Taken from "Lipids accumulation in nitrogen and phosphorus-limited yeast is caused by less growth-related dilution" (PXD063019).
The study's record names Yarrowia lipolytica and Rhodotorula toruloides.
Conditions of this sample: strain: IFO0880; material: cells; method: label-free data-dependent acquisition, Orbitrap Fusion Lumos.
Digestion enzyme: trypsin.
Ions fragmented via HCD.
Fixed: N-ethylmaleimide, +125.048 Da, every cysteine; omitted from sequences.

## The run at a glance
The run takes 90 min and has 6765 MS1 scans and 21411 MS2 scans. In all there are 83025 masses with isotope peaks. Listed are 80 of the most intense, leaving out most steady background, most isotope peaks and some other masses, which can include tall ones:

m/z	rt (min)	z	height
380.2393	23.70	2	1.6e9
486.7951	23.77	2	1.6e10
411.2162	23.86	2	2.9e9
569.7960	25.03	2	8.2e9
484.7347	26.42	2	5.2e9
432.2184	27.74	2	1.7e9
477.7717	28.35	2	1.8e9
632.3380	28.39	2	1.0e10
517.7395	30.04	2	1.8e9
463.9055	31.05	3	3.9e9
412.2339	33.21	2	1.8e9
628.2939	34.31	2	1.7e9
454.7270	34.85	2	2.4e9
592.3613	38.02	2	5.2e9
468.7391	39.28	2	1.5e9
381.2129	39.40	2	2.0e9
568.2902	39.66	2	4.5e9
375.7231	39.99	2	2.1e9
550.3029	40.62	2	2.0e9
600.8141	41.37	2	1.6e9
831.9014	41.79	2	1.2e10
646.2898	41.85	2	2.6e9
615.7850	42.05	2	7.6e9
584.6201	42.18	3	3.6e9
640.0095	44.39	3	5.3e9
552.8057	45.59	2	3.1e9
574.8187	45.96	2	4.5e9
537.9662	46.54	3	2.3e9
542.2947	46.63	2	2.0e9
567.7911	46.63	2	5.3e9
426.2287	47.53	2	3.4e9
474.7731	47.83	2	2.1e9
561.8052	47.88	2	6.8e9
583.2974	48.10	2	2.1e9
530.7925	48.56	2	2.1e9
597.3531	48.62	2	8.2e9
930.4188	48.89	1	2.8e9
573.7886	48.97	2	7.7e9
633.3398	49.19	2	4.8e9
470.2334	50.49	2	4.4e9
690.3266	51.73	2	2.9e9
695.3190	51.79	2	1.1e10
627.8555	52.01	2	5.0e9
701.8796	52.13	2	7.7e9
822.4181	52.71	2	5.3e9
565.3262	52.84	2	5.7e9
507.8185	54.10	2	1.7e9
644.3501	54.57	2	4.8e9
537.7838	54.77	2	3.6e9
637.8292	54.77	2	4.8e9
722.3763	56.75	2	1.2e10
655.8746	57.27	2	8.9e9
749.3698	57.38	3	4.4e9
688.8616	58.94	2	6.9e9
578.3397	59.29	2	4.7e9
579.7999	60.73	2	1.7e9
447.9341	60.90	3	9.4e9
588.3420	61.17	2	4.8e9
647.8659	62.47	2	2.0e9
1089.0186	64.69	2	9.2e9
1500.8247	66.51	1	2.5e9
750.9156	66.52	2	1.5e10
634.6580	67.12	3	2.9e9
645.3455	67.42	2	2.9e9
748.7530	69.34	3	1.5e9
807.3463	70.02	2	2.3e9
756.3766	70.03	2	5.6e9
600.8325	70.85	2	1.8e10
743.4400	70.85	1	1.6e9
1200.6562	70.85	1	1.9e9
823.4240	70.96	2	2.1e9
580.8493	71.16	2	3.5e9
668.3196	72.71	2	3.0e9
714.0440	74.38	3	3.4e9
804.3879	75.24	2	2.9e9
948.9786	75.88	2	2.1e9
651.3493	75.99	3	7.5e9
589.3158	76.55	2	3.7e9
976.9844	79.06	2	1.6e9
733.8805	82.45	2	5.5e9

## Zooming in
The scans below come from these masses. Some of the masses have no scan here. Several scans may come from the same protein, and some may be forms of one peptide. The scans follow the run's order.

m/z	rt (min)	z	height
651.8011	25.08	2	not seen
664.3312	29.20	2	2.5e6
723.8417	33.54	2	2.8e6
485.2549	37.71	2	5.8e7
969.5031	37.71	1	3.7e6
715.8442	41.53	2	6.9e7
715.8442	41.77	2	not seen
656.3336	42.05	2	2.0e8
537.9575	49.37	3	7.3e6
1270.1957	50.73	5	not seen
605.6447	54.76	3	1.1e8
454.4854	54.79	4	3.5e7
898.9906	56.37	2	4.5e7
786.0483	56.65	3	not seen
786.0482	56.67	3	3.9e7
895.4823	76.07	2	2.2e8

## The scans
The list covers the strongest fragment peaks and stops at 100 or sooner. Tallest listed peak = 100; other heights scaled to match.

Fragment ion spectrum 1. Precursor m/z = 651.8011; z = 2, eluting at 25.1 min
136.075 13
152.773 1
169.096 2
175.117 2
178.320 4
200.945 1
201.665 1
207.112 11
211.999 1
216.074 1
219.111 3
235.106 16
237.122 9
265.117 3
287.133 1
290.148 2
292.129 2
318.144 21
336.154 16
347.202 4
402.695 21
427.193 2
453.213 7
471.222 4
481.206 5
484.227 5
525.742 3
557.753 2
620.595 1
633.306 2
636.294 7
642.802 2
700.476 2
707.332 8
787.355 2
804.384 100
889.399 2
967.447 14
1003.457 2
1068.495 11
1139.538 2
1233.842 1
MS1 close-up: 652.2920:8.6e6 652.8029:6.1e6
Fragment ions: 175.117 -> y1 | 347.202 -> y3 | 636.294 -> y6 | 707.332 -> y7 | 804.384 -> y8 | 402.695 -> y8(2+) | 967.447 -> y9 | 484.227 -> y9(2+) | 1068.495 -> y10 | 1139.538 -> y11 | 235.106 -> b2 | 336.154 -> b3 | 787.355 -> y8-17 | 525.742 -> y10-18(2+) | 318.144 -> b3-18 | 481.206 -> b4-18 | 207.112 -> a2 | 169.096 -> int PA | 237.122 -> int TY-28 | 265.117 -> int TY | 136.075 -> immonium Y
Matches:
  YATYPASSDTAR (99%)

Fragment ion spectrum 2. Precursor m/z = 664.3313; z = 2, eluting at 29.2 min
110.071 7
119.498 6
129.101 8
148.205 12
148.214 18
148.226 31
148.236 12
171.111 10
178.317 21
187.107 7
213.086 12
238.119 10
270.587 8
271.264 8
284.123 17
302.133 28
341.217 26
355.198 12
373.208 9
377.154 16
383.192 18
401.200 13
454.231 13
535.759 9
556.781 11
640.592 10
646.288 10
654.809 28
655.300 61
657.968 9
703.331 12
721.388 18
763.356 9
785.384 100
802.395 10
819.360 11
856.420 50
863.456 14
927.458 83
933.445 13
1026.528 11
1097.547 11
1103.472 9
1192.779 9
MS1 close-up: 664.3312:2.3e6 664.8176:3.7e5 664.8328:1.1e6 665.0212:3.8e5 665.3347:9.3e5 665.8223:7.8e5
Fragment ions: 341.217 -> y3 | 785.384 -> y7 | 856.420 -> y8 | 927.458 -> y9 | 1026.528 -> y10 | 302.133 -> b3 | 401.200 -> b4 | 129.101 -> y1-18 | 721.388 -> y7-64 | 863.456 -> y9-64 | 213.086 -> b2-18 | 284.123 -> b3-18 | 383.192 -> b4-18 | 454.231 -> b5-18 | 373.208 -> a4 | 171.111 -> int AV
Matches:
  ETAVAAPEM[Oxidation]APPK (99%)

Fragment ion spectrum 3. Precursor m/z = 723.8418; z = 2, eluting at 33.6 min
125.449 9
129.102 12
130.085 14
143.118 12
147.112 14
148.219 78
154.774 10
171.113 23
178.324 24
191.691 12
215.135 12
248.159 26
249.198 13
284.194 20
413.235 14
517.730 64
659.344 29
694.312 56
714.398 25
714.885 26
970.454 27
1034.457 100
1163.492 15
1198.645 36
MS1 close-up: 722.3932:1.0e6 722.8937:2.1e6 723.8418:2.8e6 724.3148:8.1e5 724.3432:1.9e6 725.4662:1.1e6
Fragment ions: 147.112 -> y1 | 694.312 -> y6 | 1034.457 -> y9 | 517.730 -> y9(2+) | 1163.492 -> y10 | 171.113 -> b2 | 284.194 -> b3 | 413.235 -> b4 | 129.102 -> y1-18 | 130.085 -> y1-17 | 970.454 -> y9-64 | 143.118 -> a2
Matches:
  VALEPQDPSEM[Oxidation]SK (90%)

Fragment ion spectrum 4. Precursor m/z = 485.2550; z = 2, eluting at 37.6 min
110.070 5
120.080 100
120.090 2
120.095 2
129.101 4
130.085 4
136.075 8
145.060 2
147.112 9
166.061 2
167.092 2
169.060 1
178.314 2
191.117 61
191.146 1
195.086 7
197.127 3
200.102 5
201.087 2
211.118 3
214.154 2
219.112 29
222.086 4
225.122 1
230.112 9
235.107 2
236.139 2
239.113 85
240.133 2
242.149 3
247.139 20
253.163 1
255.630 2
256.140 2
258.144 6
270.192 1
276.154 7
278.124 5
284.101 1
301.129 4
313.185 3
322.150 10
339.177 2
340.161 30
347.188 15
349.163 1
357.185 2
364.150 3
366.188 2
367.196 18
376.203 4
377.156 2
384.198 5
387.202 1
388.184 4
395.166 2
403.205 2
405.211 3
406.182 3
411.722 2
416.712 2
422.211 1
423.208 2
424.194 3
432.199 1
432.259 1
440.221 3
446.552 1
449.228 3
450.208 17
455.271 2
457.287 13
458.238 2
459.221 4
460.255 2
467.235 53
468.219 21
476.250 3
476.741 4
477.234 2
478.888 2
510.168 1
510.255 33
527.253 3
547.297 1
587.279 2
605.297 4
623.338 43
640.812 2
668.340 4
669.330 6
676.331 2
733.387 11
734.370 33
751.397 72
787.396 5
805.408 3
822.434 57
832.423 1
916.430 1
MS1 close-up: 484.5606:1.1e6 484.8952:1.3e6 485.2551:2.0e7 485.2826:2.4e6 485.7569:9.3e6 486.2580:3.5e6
Fragment ions: 147.112 -> y1 | 276.154 -> y2 | 347.188 -> y3 | 510.255 -> y4 | 255.630 -> y4(2+) | 623.338 -> y5 | 751.397 -> y6 | 376.203 -> y6(2+) | 822.434 -> y7 | 411.722 -> y7(2+) | 219.112 -> b2 | 460.255 -> b4 | 129.101 -> y1-18 | 130.085 -> y1-17 | 258.144 -> y2-18 | 733.387 -> y6-18 | 734.370 -> y6-17 | 367.196 -> y6-18(2+) | 805.408 -> y7-17 | 403.205 -> y7-17(2+) | 191.117 -> a2 | 432.259 -> a4 | 476.250 -> parent-18(2+) | 476.741 -> parent-17(2+) | 200.102 -> int AQ | 201.087 -> int AE | 214.154 -> int QL-28 | 235.107 -> int YA | 242.149 -> int QL | 313.185 -> int AQL | 364.150 -> int YAE | 405.211 -> int QLY | 477.234 -> int LYAE | 120.080 -> immonium F | 136.075 -> immonium Y
Matches:
  FAQLYAEK (99%)

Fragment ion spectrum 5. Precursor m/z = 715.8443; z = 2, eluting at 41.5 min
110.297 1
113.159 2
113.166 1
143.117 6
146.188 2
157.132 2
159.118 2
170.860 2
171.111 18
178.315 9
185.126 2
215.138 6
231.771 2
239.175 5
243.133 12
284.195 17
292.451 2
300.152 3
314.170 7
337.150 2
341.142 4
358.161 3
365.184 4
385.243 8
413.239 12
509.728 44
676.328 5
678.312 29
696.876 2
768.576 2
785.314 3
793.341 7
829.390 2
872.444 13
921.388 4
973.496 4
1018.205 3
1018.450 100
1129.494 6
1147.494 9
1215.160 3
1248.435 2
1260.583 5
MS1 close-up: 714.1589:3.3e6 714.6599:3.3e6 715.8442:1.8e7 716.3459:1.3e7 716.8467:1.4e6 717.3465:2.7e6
Against scan 3, the neutral mass is about 16.00 Da lighter. Shared peaks include scan 3's b2, b3 and b4. Shifted by that mass, divided by the ion's charge: scan 3's y6 to 678.312, y9 to 1018.450, y9(2+) to 509.728, y10 to 1147.494.
Fragment ions: 365.184 -> y3 | 678.312 -> y6 | 793.341 -> y7 | 921.388 -> y8 | 1018.450 -> y9 | 509.728 -> y9(2+) | 1147.494 -> y10 | 1260.583 -> y11 | 171.111 -> b2 | 284.195 -> b3 | 413.239 -> b4 | 1129.494 -> y10-18 | 143.117 -> a2 | 385.243 -> a4 | 157.132 -> int AL-28 | 185.126 -> int AL | 215.138 -> int LE-28 | 243.133 -> int LE | 314.170 -> int ALE | 341.142 -> int PQD
Matches:
  VALEPQDPSEMSK (99%)

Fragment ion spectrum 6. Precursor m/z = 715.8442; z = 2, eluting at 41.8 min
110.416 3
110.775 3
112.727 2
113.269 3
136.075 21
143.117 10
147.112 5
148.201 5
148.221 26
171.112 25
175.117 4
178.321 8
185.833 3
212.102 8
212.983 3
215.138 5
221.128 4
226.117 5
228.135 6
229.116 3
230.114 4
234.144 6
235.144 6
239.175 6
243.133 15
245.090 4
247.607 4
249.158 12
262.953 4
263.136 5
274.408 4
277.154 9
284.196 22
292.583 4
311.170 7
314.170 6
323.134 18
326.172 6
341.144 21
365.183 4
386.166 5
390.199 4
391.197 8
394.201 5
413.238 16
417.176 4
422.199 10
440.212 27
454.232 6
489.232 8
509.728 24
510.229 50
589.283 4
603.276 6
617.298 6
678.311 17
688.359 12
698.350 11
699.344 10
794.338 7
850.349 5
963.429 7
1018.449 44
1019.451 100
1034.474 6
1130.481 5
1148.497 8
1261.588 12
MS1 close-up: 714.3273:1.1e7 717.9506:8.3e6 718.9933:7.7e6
The same precursor as scan 5 and at about the same time. The peaks in common include scan 5's b2, b3, b4, y3, y6, y9 and y9(2+).
Fragment ions: 147.112 -> y1 | 234.144 -> y2 | 365.183 -> y3 | 678.311 -> y6 | 1018.449 -> y9 | 509.728 -> y9(2+) | 171.112 -> b2 | 284.196 -> b3 | 413.238 -> b4 | 143.117 -> a2 | 314.170 -> int ALE | 341.144 -> int PQD
Matches:
  VALEPQDPSEMSK (99%)

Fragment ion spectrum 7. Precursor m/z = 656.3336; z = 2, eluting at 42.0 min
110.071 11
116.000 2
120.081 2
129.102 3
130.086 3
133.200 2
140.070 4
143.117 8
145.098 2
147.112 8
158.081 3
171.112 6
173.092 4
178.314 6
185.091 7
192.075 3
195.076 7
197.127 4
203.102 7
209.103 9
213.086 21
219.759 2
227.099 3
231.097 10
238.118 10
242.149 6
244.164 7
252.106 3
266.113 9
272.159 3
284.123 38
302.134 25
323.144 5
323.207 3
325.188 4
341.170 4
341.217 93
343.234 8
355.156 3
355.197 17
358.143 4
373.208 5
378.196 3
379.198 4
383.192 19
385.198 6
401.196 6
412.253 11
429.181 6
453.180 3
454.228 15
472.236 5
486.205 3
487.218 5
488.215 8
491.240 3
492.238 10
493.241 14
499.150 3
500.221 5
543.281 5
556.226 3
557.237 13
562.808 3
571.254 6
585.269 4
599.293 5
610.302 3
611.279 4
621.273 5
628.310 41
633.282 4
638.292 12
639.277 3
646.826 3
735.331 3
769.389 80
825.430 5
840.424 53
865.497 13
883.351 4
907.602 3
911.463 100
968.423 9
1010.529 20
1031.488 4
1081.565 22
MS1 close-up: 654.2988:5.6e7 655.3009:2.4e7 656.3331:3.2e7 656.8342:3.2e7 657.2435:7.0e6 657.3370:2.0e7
Relative to scan 2, the neutral mass is about 16.00 Da lighter. Recurring here: scan 2's b3, b4 and y3. Shifted by that mass: that scan's y7 to 769.389, y8 to 840.424, y9 to 911.463, y10 to 1010.529.
Fragment ions: 147.112 -> y1 | 244.164 -> y2 | 341.217 -> y3 | 412.253 -> y4 | 769.389 -> y7 | 385.198 -> y7(2+) | 840.424 -> y8 | 911.463 -> y9 | 1010.529 -> y10 | 1081.565 -> y11 | 231.097 -> b2 | 302.134 -> b3 | 401.196 -> b4 | 472.236 -> b5 | 543.281 -> b6 | 129.102 -> y1-18 | 130.086 -> y1-17 | 323.207 -> y3-18 | 213.086 -> b2-18 | 284.123 -> b3-18 | 383.192 -> b4-18 | 454.228 -> b5-18 | 203.102 -> a2 | 373.208 -> a4 | 143.117 -> int AV-28 | 145.098 -> int TA-28 | 171.112 -> int AV | 173.092 -> int TA | 242.149 -> int AVA | 272.159 -> int TAV | 358.143 -> int PEM | 429.181 -> int APEM
Matches:
  ETAVAAPEMAPPK (99%)

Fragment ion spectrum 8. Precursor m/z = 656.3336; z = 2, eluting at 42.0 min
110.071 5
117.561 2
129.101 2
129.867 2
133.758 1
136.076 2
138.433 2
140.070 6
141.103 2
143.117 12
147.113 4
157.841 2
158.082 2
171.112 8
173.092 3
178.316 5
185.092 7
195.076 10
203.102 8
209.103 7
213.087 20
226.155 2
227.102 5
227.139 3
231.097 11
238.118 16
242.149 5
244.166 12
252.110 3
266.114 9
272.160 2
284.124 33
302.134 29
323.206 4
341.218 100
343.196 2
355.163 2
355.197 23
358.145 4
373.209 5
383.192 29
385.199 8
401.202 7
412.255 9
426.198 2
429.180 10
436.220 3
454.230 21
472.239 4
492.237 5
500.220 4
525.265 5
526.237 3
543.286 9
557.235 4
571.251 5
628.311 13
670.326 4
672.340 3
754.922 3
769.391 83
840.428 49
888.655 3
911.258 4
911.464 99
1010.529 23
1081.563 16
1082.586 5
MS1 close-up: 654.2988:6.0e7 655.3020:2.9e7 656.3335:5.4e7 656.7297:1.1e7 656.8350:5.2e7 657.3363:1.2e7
Same precursor as scan 7 and at about the same time. Recurring here: scan 7's y3, y4, y7, y7(2+), y8, y9, y10 and y11.
Fragment ions: 147.113 -> y1 | 244.166 -> y2 | 341.218 -> y3 | 412.255 -> y4 | 672.340 -> y6 | 769.391 -> y7 | 385.199 -> y7(2+) | 840.428 -> y8 | 911.464 -> y9 | 1010.529 -> y10 | 1081.563 -> y11 | 231.097 -> b2 | 302.134 -> b3 | 401.202 -> b4 | 472.239 -> b5 | 129.101 -> y1-18 | 226.155 -> y2-18 | 227.139 -> y2-17 | 323.206 -> y3-18 | 213.087 -> b2-18 | 284.124 -> b3-18 | 383.192 -> b4-18 | 454.230 -> b5-18 | 525.265 -> b6-18 | 203.102 -> a2 | 373.209 -> a4 | 143.117 -> int AV-28 | 171.112 -> int AV | 173.092 -> int TA | 227.102 -> int PE | 242.149 -> int AVA | 272.160 -> int TAV | 343.196 -> int TAVA | 358.145 -> int PEM | 429.180 -> int APEM
Matches:
  ETAVAAPEMAPPK (99%)

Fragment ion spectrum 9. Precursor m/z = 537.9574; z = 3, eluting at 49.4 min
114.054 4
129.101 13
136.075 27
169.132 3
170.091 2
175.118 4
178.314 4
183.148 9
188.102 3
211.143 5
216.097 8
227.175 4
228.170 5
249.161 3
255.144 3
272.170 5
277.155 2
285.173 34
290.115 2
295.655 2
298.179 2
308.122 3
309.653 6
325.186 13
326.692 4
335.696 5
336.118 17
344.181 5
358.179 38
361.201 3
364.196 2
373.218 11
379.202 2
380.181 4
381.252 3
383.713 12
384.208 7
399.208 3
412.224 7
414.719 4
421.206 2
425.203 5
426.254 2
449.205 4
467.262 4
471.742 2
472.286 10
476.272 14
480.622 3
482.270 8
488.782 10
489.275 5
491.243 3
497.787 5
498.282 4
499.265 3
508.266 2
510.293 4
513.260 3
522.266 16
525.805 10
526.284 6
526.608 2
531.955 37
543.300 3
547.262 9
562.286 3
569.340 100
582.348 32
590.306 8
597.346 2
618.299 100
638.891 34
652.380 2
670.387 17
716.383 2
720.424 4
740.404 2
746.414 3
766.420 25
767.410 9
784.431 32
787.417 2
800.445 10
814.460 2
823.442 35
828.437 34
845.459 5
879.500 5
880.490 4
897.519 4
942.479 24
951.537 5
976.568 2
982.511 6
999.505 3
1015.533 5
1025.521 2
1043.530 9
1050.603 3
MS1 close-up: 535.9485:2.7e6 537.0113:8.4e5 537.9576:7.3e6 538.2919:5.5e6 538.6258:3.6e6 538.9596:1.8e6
Fragment ions: 175.118 -> y1 | 272.170 -> y2 | 373.218 -> y3 | 472.286 -> y4 | 569.340 -> y5 | 285.173 -> y5(2+) | 670.387 -> y6 | 335.696 -> y6(2+) | 784.431 -> y7 | 897.519 -> y8 | 497.787 -> y9(2+) | 361.201 -> b3 | 547.262 -> b5 | 618.299 -> b6 | 309.653 -> b6(2+) | 358.179 -> b7(2+) | 828.437 -> b8 | 414.719 -> b8(2+) | 942.479 -> b9 | 471.742 -> b9(2+) | 1043.530 -> b10 | 522.266 -> b10(2+) | 255.144 -> y2-17 | 652.380 -> y6-18 | 326.692 -> y6-18(2+) | 766.420 -> y7-18 | 767.410 -> y7-17 | 383.713 -> y7-18(2+) | 384.208 -> y7-17(2+) | 879.500 -> y8-18 | 880.490 -> y8-17 | 488.782 -> y9-18(2+) | 489.275 -> y9-17(2+) | 1025.521 -> b10-18 | 513.260 -> b10-18(2+) | 590.306 -> a6 | 800.445 -> a8 | 1015.533 -> a10 | 531.955 -> parent-18(3+) | 183.148 -> int PL-28 | 188.102 -> int NT-28 | 211.143 -> int PL | 216.097 -> int NT | 325.186 -> int PLN
Matches:
  GRFDAAPLNTPVTPR (99%)
Likely interfering peptide: DGYIIVKPEVVHSR, charge 3, m/z 537.97; its peaks: 336.118 -> b3 | 399.208 -> y3 | 449.205 -> b4 | 562.286 -> b5 | 597.346 -> y5 | 823.442 -> y7 | 951.537 -> y8 | 1050.603 -> y9

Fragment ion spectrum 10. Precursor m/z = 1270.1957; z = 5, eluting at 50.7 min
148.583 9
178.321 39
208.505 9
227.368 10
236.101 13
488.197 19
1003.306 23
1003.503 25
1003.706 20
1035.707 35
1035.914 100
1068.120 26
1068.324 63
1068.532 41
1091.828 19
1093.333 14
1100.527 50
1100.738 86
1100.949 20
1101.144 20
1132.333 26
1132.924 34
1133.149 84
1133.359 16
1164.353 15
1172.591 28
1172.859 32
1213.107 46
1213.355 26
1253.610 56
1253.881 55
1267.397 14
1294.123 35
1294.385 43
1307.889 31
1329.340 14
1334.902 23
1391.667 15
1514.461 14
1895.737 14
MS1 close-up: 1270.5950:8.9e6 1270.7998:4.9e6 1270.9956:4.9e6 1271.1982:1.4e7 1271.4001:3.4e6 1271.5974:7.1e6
Fragment ions: no ion series assigned
Matches: not identified

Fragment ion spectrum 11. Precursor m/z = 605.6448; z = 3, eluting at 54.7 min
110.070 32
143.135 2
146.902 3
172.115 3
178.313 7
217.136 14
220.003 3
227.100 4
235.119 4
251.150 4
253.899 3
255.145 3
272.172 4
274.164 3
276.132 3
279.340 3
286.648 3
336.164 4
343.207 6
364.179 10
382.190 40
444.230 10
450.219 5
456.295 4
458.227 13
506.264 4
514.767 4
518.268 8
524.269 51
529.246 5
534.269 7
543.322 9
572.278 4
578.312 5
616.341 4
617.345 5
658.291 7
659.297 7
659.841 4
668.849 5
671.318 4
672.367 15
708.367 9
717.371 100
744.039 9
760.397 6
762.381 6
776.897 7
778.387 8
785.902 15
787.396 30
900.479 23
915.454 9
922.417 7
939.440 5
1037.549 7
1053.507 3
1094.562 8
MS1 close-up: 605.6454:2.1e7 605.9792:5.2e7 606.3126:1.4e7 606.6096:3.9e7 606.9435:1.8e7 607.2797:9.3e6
Fragment ions: 272.172 -> y2 | 343.207 -> y3 | 456.295 -> y4 | 543.322 -> y5 | 672.367 -> y6 | 787.396 -> y7 | 900.479 -> y8 | 1037.549 -> y9 | 1094.562 -> y10 | 668.849 -> y12(2+) | 717.371 -> y13(2+) | 785.902 -> y14(2+) | 524.269 -> y14(3+) | 382.190 -> b3 | 778.387 -> b7 | 915.454 -> b8 | 458.227 -> b8(2+) | 514.767 -> b9(2+) | 572.278 -> b10(2+) | 255.145 -> y2-17 | 659.841 -> y12-18(2+) | 708.367 -> y13-18(2+) | 776.897 -> y14-18(2+) | 364.179 -> b3-18 | 671.318 -> b12-18(2+) | 217.136 -> a2 | 227.100 -> int PE | 235.119 -> int HP | 251.150 -> int LH | 534.269 -> int PELGH | 110.070 -> immonium H
Matches:
  MLHPELGHLDESIAPR (99%)

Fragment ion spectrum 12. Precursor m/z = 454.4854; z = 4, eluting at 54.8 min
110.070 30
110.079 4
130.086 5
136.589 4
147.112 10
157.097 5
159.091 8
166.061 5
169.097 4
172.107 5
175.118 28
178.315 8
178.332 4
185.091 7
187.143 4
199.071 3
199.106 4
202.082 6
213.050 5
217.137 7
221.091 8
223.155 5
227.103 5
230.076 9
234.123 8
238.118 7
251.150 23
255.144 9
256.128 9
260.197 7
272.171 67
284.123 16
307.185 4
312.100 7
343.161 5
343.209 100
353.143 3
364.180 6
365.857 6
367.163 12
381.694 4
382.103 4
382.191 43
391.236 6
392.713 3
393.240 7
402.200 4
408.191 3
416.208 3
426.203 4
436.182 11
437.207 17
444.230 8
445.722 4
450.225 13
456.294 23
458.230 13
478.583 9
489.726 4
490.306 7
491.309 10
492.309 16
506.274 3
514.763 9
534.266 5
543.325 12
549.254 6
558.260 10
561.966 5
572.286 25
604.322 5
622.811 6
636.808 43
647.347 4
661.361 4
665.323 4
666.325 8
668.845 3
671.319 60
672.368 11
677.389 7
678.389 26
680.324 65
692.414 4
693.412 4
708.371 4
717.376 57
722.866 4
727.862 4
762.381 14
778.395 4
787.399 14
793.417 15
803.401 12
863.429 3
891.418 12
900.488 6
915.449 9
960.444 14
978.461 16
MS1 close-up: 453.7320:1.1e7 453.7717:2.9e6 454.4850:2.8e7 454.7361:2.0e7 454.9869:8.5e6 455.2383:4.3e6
The same neutral mass as scan 11, at another charge and at about the same time. Recurring here: scan 11's y3, y4, y5, y6, y7, y8, y12(2+) and y13(2+).
Fragment ions: 175.118 -> y1 | 272.171 -> y2 | 136.589 -> y2(2+) | 343.209 -> y3 | 172.107 -> y3(2+) | 456.294 -> y4 | 543.325 -> y5 | 672.368 -> y6 | 787.399 -> y7 | 900.488 -> y8 | 604.322 -> y11(2+) | 668.845 -> y12(2+) | 717.376 -> y13(2+) | 478.583 -> y13(3+) | 561.966 -> y15(3+) | 382.191 -> b3 | 778.395 -> b7 | 915.449 -> b8 | 458.230 -> b8(2+) | 514.763 -> b9(2+) | 572.286 -> b10(2+) | 636.808 -> b11(2+) | 680.324 -> b12(2+) | 255.144 -> y2-17 | 708.371 -> y13-18(2+) | 364.180 -> b3-18 | 671.319 -> b12-18(2+) | 727.862 -> b13-18(2+) | 217.137 -> a2 | 450.225 -> parent-17(4+) | 169.097 -> int AP | 199.106 -> int PE-28 | 223.155 -> int LH-28 | 227.103 -> int PE | 251.150 -> int LH | 534.266 -> int PELGH | 647.347 -> int PELGHL | 110.070 -> immonium H
Matches:
  MLHPELGHLDESIAPR (99%)

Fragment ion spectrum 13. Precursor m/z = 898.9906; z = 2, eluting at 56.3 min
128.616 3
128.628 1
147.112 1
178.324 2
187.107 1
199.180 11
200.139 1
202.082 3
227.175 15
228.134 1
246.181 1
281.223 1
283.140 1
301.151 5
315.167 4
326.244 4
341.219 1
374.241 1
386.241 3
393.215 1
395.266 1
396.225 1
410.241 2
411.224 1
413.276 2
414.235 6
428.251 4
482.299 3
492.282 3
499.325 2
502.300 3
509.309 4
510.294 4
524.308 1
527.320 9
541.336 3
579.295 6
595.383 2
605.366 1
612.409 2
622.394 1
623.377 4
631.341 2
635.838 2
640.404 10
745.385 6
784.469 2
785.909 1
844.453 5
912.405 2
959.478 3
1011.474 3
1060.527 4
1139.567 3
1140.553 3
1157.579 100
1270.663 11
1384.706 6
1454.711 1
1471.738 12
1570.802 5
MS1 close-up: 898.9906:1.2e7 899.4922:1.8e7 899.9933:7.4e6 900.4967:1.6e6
Fragment ions: 147.112 -> y1 | 246.181 -> y2 | 374.241 -> y3 | 502.300 -> y4 | 631.341 -> y5 | 745.385 -> y6 | 844.453 -> y7 | 959.478 -> y8 | 1060.527 -> y9 | 1157.579 -> y10 | 579.295 -> y10(2+) | 1270.663 -> y11 | 635.838 -> y11(2+) | 1384.706 -> y12 | 1471.738 -> y13 | 1570.802 -> y14 | 785.909 -> y14(2+) | 227.175 -> b2 | 326.244 -> b3 | 413.276 -> b4 | 527.320 -> b5 | 640.404 -> b6 | 1139.567 -> y10-18 | 1140.553 -> y10-17 | 1454.711 -> y13-17 | 395.266 -> b4-18 | 509.309 -> b5-18 | 510.294 -> b5-17 | 622.394 -> b6-18 | 623.377 -> b6-17 | 199.180 -> a2 | 499.325 -> a5 | 612.409 -> a6 | 187.107 -> int VS | 200.139 -> int NL-28 | 202.082 -> int SN | 228.134 -> int NL | 283.140 -> int VSN-18 | 301.151 -> int VSN | 315.167 -> int SNL | 414.235 -> int IVSN
Matches:
  IIVSNLPTDVNEQQVK (99%)

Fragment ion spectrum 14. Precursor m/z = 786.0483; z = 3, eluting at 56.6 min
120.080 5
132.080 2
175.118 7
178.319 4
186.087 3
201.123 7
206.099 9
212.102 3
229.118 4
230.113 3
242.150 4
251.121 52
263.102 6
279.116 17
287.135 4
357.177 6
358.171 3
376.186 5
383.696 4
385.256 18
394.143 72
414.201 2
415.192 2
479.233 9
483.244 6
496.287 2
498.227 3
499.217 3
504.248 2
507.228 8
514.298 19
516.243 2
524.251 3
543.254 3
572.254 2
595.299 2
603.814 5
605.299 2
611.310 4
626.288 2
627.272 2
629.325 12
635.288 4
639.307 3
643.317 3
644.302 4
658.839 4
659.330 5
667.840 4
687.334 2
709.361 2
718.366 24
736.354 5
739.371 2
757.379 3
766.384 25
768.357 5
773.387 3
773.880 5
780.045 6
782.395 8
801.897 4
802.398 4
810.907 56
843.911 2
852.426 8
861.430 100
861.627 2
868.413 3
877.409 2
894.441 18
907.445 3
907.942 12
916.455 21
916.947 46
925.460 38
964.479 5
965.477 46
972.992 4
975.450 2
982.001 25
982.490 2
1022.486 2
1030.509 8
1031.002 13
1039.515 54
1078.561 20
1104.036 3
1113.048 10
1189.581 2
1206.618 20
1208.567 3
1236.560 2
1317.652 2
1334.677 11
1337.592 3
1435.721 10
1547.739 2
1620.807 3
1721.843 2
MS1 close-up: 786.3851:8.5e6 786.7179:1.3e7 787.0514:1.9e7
Fragment ions: 175.118 -> y1 | 385.256 -> y3 | 514.298 -> y4 | 629.325 -> y5 | 766.384 -> y6 | 383.696 -> y6(2+) | 894.441 -> y7 | 965.477 -> y8 | 483.244 -> y8(2+) | 1078.561 -> y9 | 1206.618 -> y10 | 603.814 -> y10(2+) | 1334.677 -> y11 | 667.840 -> y11(2+) | 1435.721 -> y12 | 718.366 -> y12(2+) | 782.395 -> y13(2+) | 1620.807 -> y14 | 810.907 -> y14(2+) | 1721.843 -> y15 | 861.430 -> y15(2+) | 925.460 -> y16(2+) | 982.001 -> y17(2+) | 1039.515 -> y18(2+) | 1113.048 -> y19(2+) | 279.116 -> b2 | 394.143 -> b3 | 507.228 -> b4 | 635.288 -> b5 | 496.287 -> y4-18 | 611.310 -> y5-18 | 877.409 -> y7-17 | 595.299 -> y10-17(2+) | 1317.652 -> y11-17 | 658.839 -> y11-18(2+) | 659.330 -> y11-17(2+) | 709.361 -> y12-18(2+) | 773.387 -> y13-18(2+) | 773.880 -> y13-17(2+) | 801.897 -> y14-18(2+) | 802.398 -> y14-17(2+) | 852.426 -> y15-18(2+) | 916.455 -> y16-18(2+) | 916.947 -> y16-17(2+) | 972.992 -> y17-18(2+) | 1030.509 -> y18-18(2+) | 1031.002 -> y18-17(2+) | 1104.036 -> y19-18(2+) | 251.121 -> a2 | 479.233 -> a4 | 780.045 -> parent-18(3+) | 186.087 -> int GQ | 201.123 -> int DL-28 | 212.102 -> int QT-18 | 229.118 -> int DL | 230.113 -> int QT | 242.150 -> int LQ | 263.102 -> int FD | 287.135 -> int QTG | 357.177 -> int DLQ | 358.171 -> int QTQ | 376.186 -> int FDL | 415.192 -> int QTGQ | 120.080 -> immonium F
Matches:
  MFDLQTGQTQQIAQHDEPIR (99%)

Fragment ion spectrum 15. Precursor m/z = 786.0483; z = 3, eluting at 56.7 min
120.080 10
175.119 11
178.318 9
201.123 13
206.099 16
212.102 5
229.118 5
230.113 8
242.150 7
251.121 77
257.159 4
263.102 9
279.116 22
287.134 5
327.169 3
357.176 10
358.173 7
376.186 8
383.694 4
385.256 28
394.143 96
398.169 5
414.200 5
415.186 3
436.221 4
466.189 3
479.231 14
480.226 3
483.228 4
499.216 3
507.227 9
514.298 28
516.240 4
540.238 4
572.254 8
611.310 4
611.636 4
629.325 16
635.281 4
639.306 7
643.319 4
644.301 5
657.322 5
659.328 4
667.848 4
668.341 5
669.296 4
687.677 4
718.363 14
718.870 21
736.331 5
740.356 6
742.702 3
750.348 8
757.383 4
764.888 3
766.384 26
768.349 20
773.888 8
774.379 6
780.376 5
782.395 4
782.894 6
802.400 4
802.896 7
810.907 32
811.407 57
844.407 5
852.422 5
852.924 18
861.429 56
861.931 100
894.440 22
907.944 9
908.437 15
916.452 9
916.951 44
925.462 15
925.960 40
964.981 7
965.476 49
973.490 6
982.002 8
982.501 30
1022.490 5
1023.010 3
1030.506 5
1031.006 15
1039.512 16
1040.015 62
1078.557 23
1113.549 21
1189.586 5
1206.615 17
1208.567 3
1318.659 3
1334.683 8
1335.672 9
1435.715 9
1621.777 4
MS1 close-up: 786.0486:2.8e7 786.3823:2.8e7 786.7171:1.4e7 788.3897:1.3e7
Same precursor as scan 14 and at about the same time. The peaks in common include scan 14's y12, y12(2+), y13(2+), y14(2+), y15(2+), y16(2+), y17(2+) and y18(2+).
Fragment ions: 175.119 -> y1 | 385.256 -> y3 | 514.298 -> y4 | 629.325 -> y5 | 766.384 -> y6 | 383.694 -> y6(2+) | 894.440 -> y7 | 965.476 -> y8 | 1078.557 -> y9 | 1206.615 -> y10 | 1334.683 -> y11 | 667.848 -> y11(2+) | 1435.715 -> y12 | 718.363 -> y12(2+) | 782.395 -> y13(2+) | 810.907 -> y14(2+) | 861.429 -> y15(2+) | 925.462 -> y16(2+) | 982.002 -> y17(2+) | 1039.512 -> y18(2+) | 279.116 -> b2 | 394.143 -> b3 | 507.227 -> b4 | 635.281 -> b5 | 736.331 -> b6 | 611.310 -> y5-18 | 1189.586 -> y10-17 | 659.328 -> y11-17(2+) | 773.888 -> y13-17(2+) | 802.400 -> y14-17(2+) | 852.422 -> y15-18(2+) | 852.924 -> y15-17(2+) | 916.452 -> y16-18(2+) | 916.951 -> y16-17(2+) | 973.490 -> y17-17(2+) | 1030.506 -> y18-18(2+) | 1031.006 -> y18-17(2+) | 251.121 -> a2 | 479.231 -> a4 | 780.376 -> parent-17(3+) | 201.123 -> int DL-28 | 212.102 -> int QT-18 | 229.118 -> int DL | 230.113 -> int QT | 242.150 -> int LQ | 263.102 -> int FD | 287.134 -> int QTG | 357.176 -> int DLQ | 358.173 -> int QTQ | 376.186 -> int FDL | 120.080 -> immonium F | 718.870 -> y12(2+) M+1 | 782.894 -> y13(2+) M+1 | 802.896 -> y14-17(2+) M+1 | 811.407 -> y14(2+) M+1 | 861.931 -> y15(2+) M+1
Matches:
  MFDLQTGQTQQIAQHDEPIR (99%)

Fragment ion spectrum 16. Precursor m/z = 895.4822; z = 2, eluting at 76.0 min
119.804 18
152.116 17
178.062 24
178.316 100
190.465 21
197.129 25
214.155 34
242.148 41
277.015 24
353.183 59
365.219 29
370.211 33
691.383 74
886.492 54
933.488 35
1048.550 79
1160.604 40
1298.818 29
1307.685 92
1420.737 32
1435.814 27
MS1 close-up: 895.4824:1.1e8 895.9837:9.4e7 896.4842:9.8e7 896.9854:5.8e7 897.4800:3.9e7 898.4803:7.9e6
Fragment ions: 365.219 -> y3 | 691.383 -> y6 | 933.488 -> y8 | 1160.604 -> y10 | 1307.685 -> y11 | 1420.737 -> y12 | 242.148 -> b2 | 370.211 -> b3 | 353.183 -> b3-17 | 214.155 -> a2 | 886.492 -> parent-18(2+)
Matches:
  QIQIFNLNQPTQAFK (99%)

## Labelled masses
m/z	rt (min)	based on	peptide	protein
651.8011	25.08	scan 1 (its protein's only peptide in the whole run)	YATYPASSDTAR	HECT-like Ubiquitin-conjugating enzyme (E2)-binding-domain containing protein (A0A2S9ZWU9) (rests on one peptide)
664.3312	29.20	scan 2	ETAVAAPEM[Oxidation]APPK	Ribosome assembly protein 1 (A0A2T0AHK1)
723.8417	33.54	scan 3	VALEPQDPSEM[Oxidation]SK	Ribosome assembly protein 1 (A0A2T0AHK1)
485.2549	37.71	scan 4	FAQLYAEK	Ribosome assembly protein 1 (A0A2T0AHK1)
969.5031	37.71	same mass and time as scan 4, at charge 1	FAQLYAEK	Ribosome assembly protein 1 (A0A2T0AHK1)
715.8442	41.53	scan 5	VALEPQDPSEMSK	Ribosome assembly protein 1 (A0A2T0AHK1)
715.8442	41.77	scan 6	VALEPQDPSEMSK	Ribosome assembly protein 1 (A0A2T0AHK1)
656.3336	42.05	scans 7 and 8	ETAVAAPEMAPPK	Ribosome assembly protein 1 (A0A2T0AHK1)
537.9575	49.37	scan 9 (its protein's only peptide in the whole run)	GRFDAAPLNTPVTPR	RHTO0S26e01640g1_1 (A0A061BJ55) (rests on one peptide)
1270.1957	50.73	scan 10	unlabelled	-
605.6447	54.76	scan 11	MLHPELGHLDESIAPR	Ribosome assembly protein 1 (A0A2T0AHK1)
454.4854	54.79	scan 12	MLHPELGHLDESIAPR	Ribosome assembly protein 1 (A0A2T0AHK1)
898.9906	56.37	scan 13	IIVSNLPTDVNEQQVK	BY PROTMAP: gi|647396479|emb|CDR38723.1| RHTO0S03e12574g1_1 [Rhodosporidium toruloides] (A0A0K3CRI7)
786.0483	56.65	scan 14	MFDLQTGQTQQIAQHDEPIR	PolyA+ RNA export (A0A2T0AI38)
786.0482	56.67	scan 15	MFDLQTGQTQQIAQHDEPIR	PolyA+ RNA export (A0A2T0AI38)
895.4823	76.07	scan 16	QIQIFNLNQPTQAFK	PolyA+ RNA export (A0A2T0AI38)

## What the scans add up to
- Scans 2, 3, 4, 5, 6, 7, 8, 11 and 12: 4 peptides of Ribosome assembly protein 1 (AAT19DRAFT_8556, A0A2T0AHK1). These scans cover residues 261-268, 395-410, 632-644 and 706-718 of its 1134 residues.
- Scans 14, 15 and 16: 2 peptides of PolyA+ RNA export (AAT19DRAFT_8720, A0A2T0AI38). These scans cover residues 152-171 and 231-245 of its 403 residues.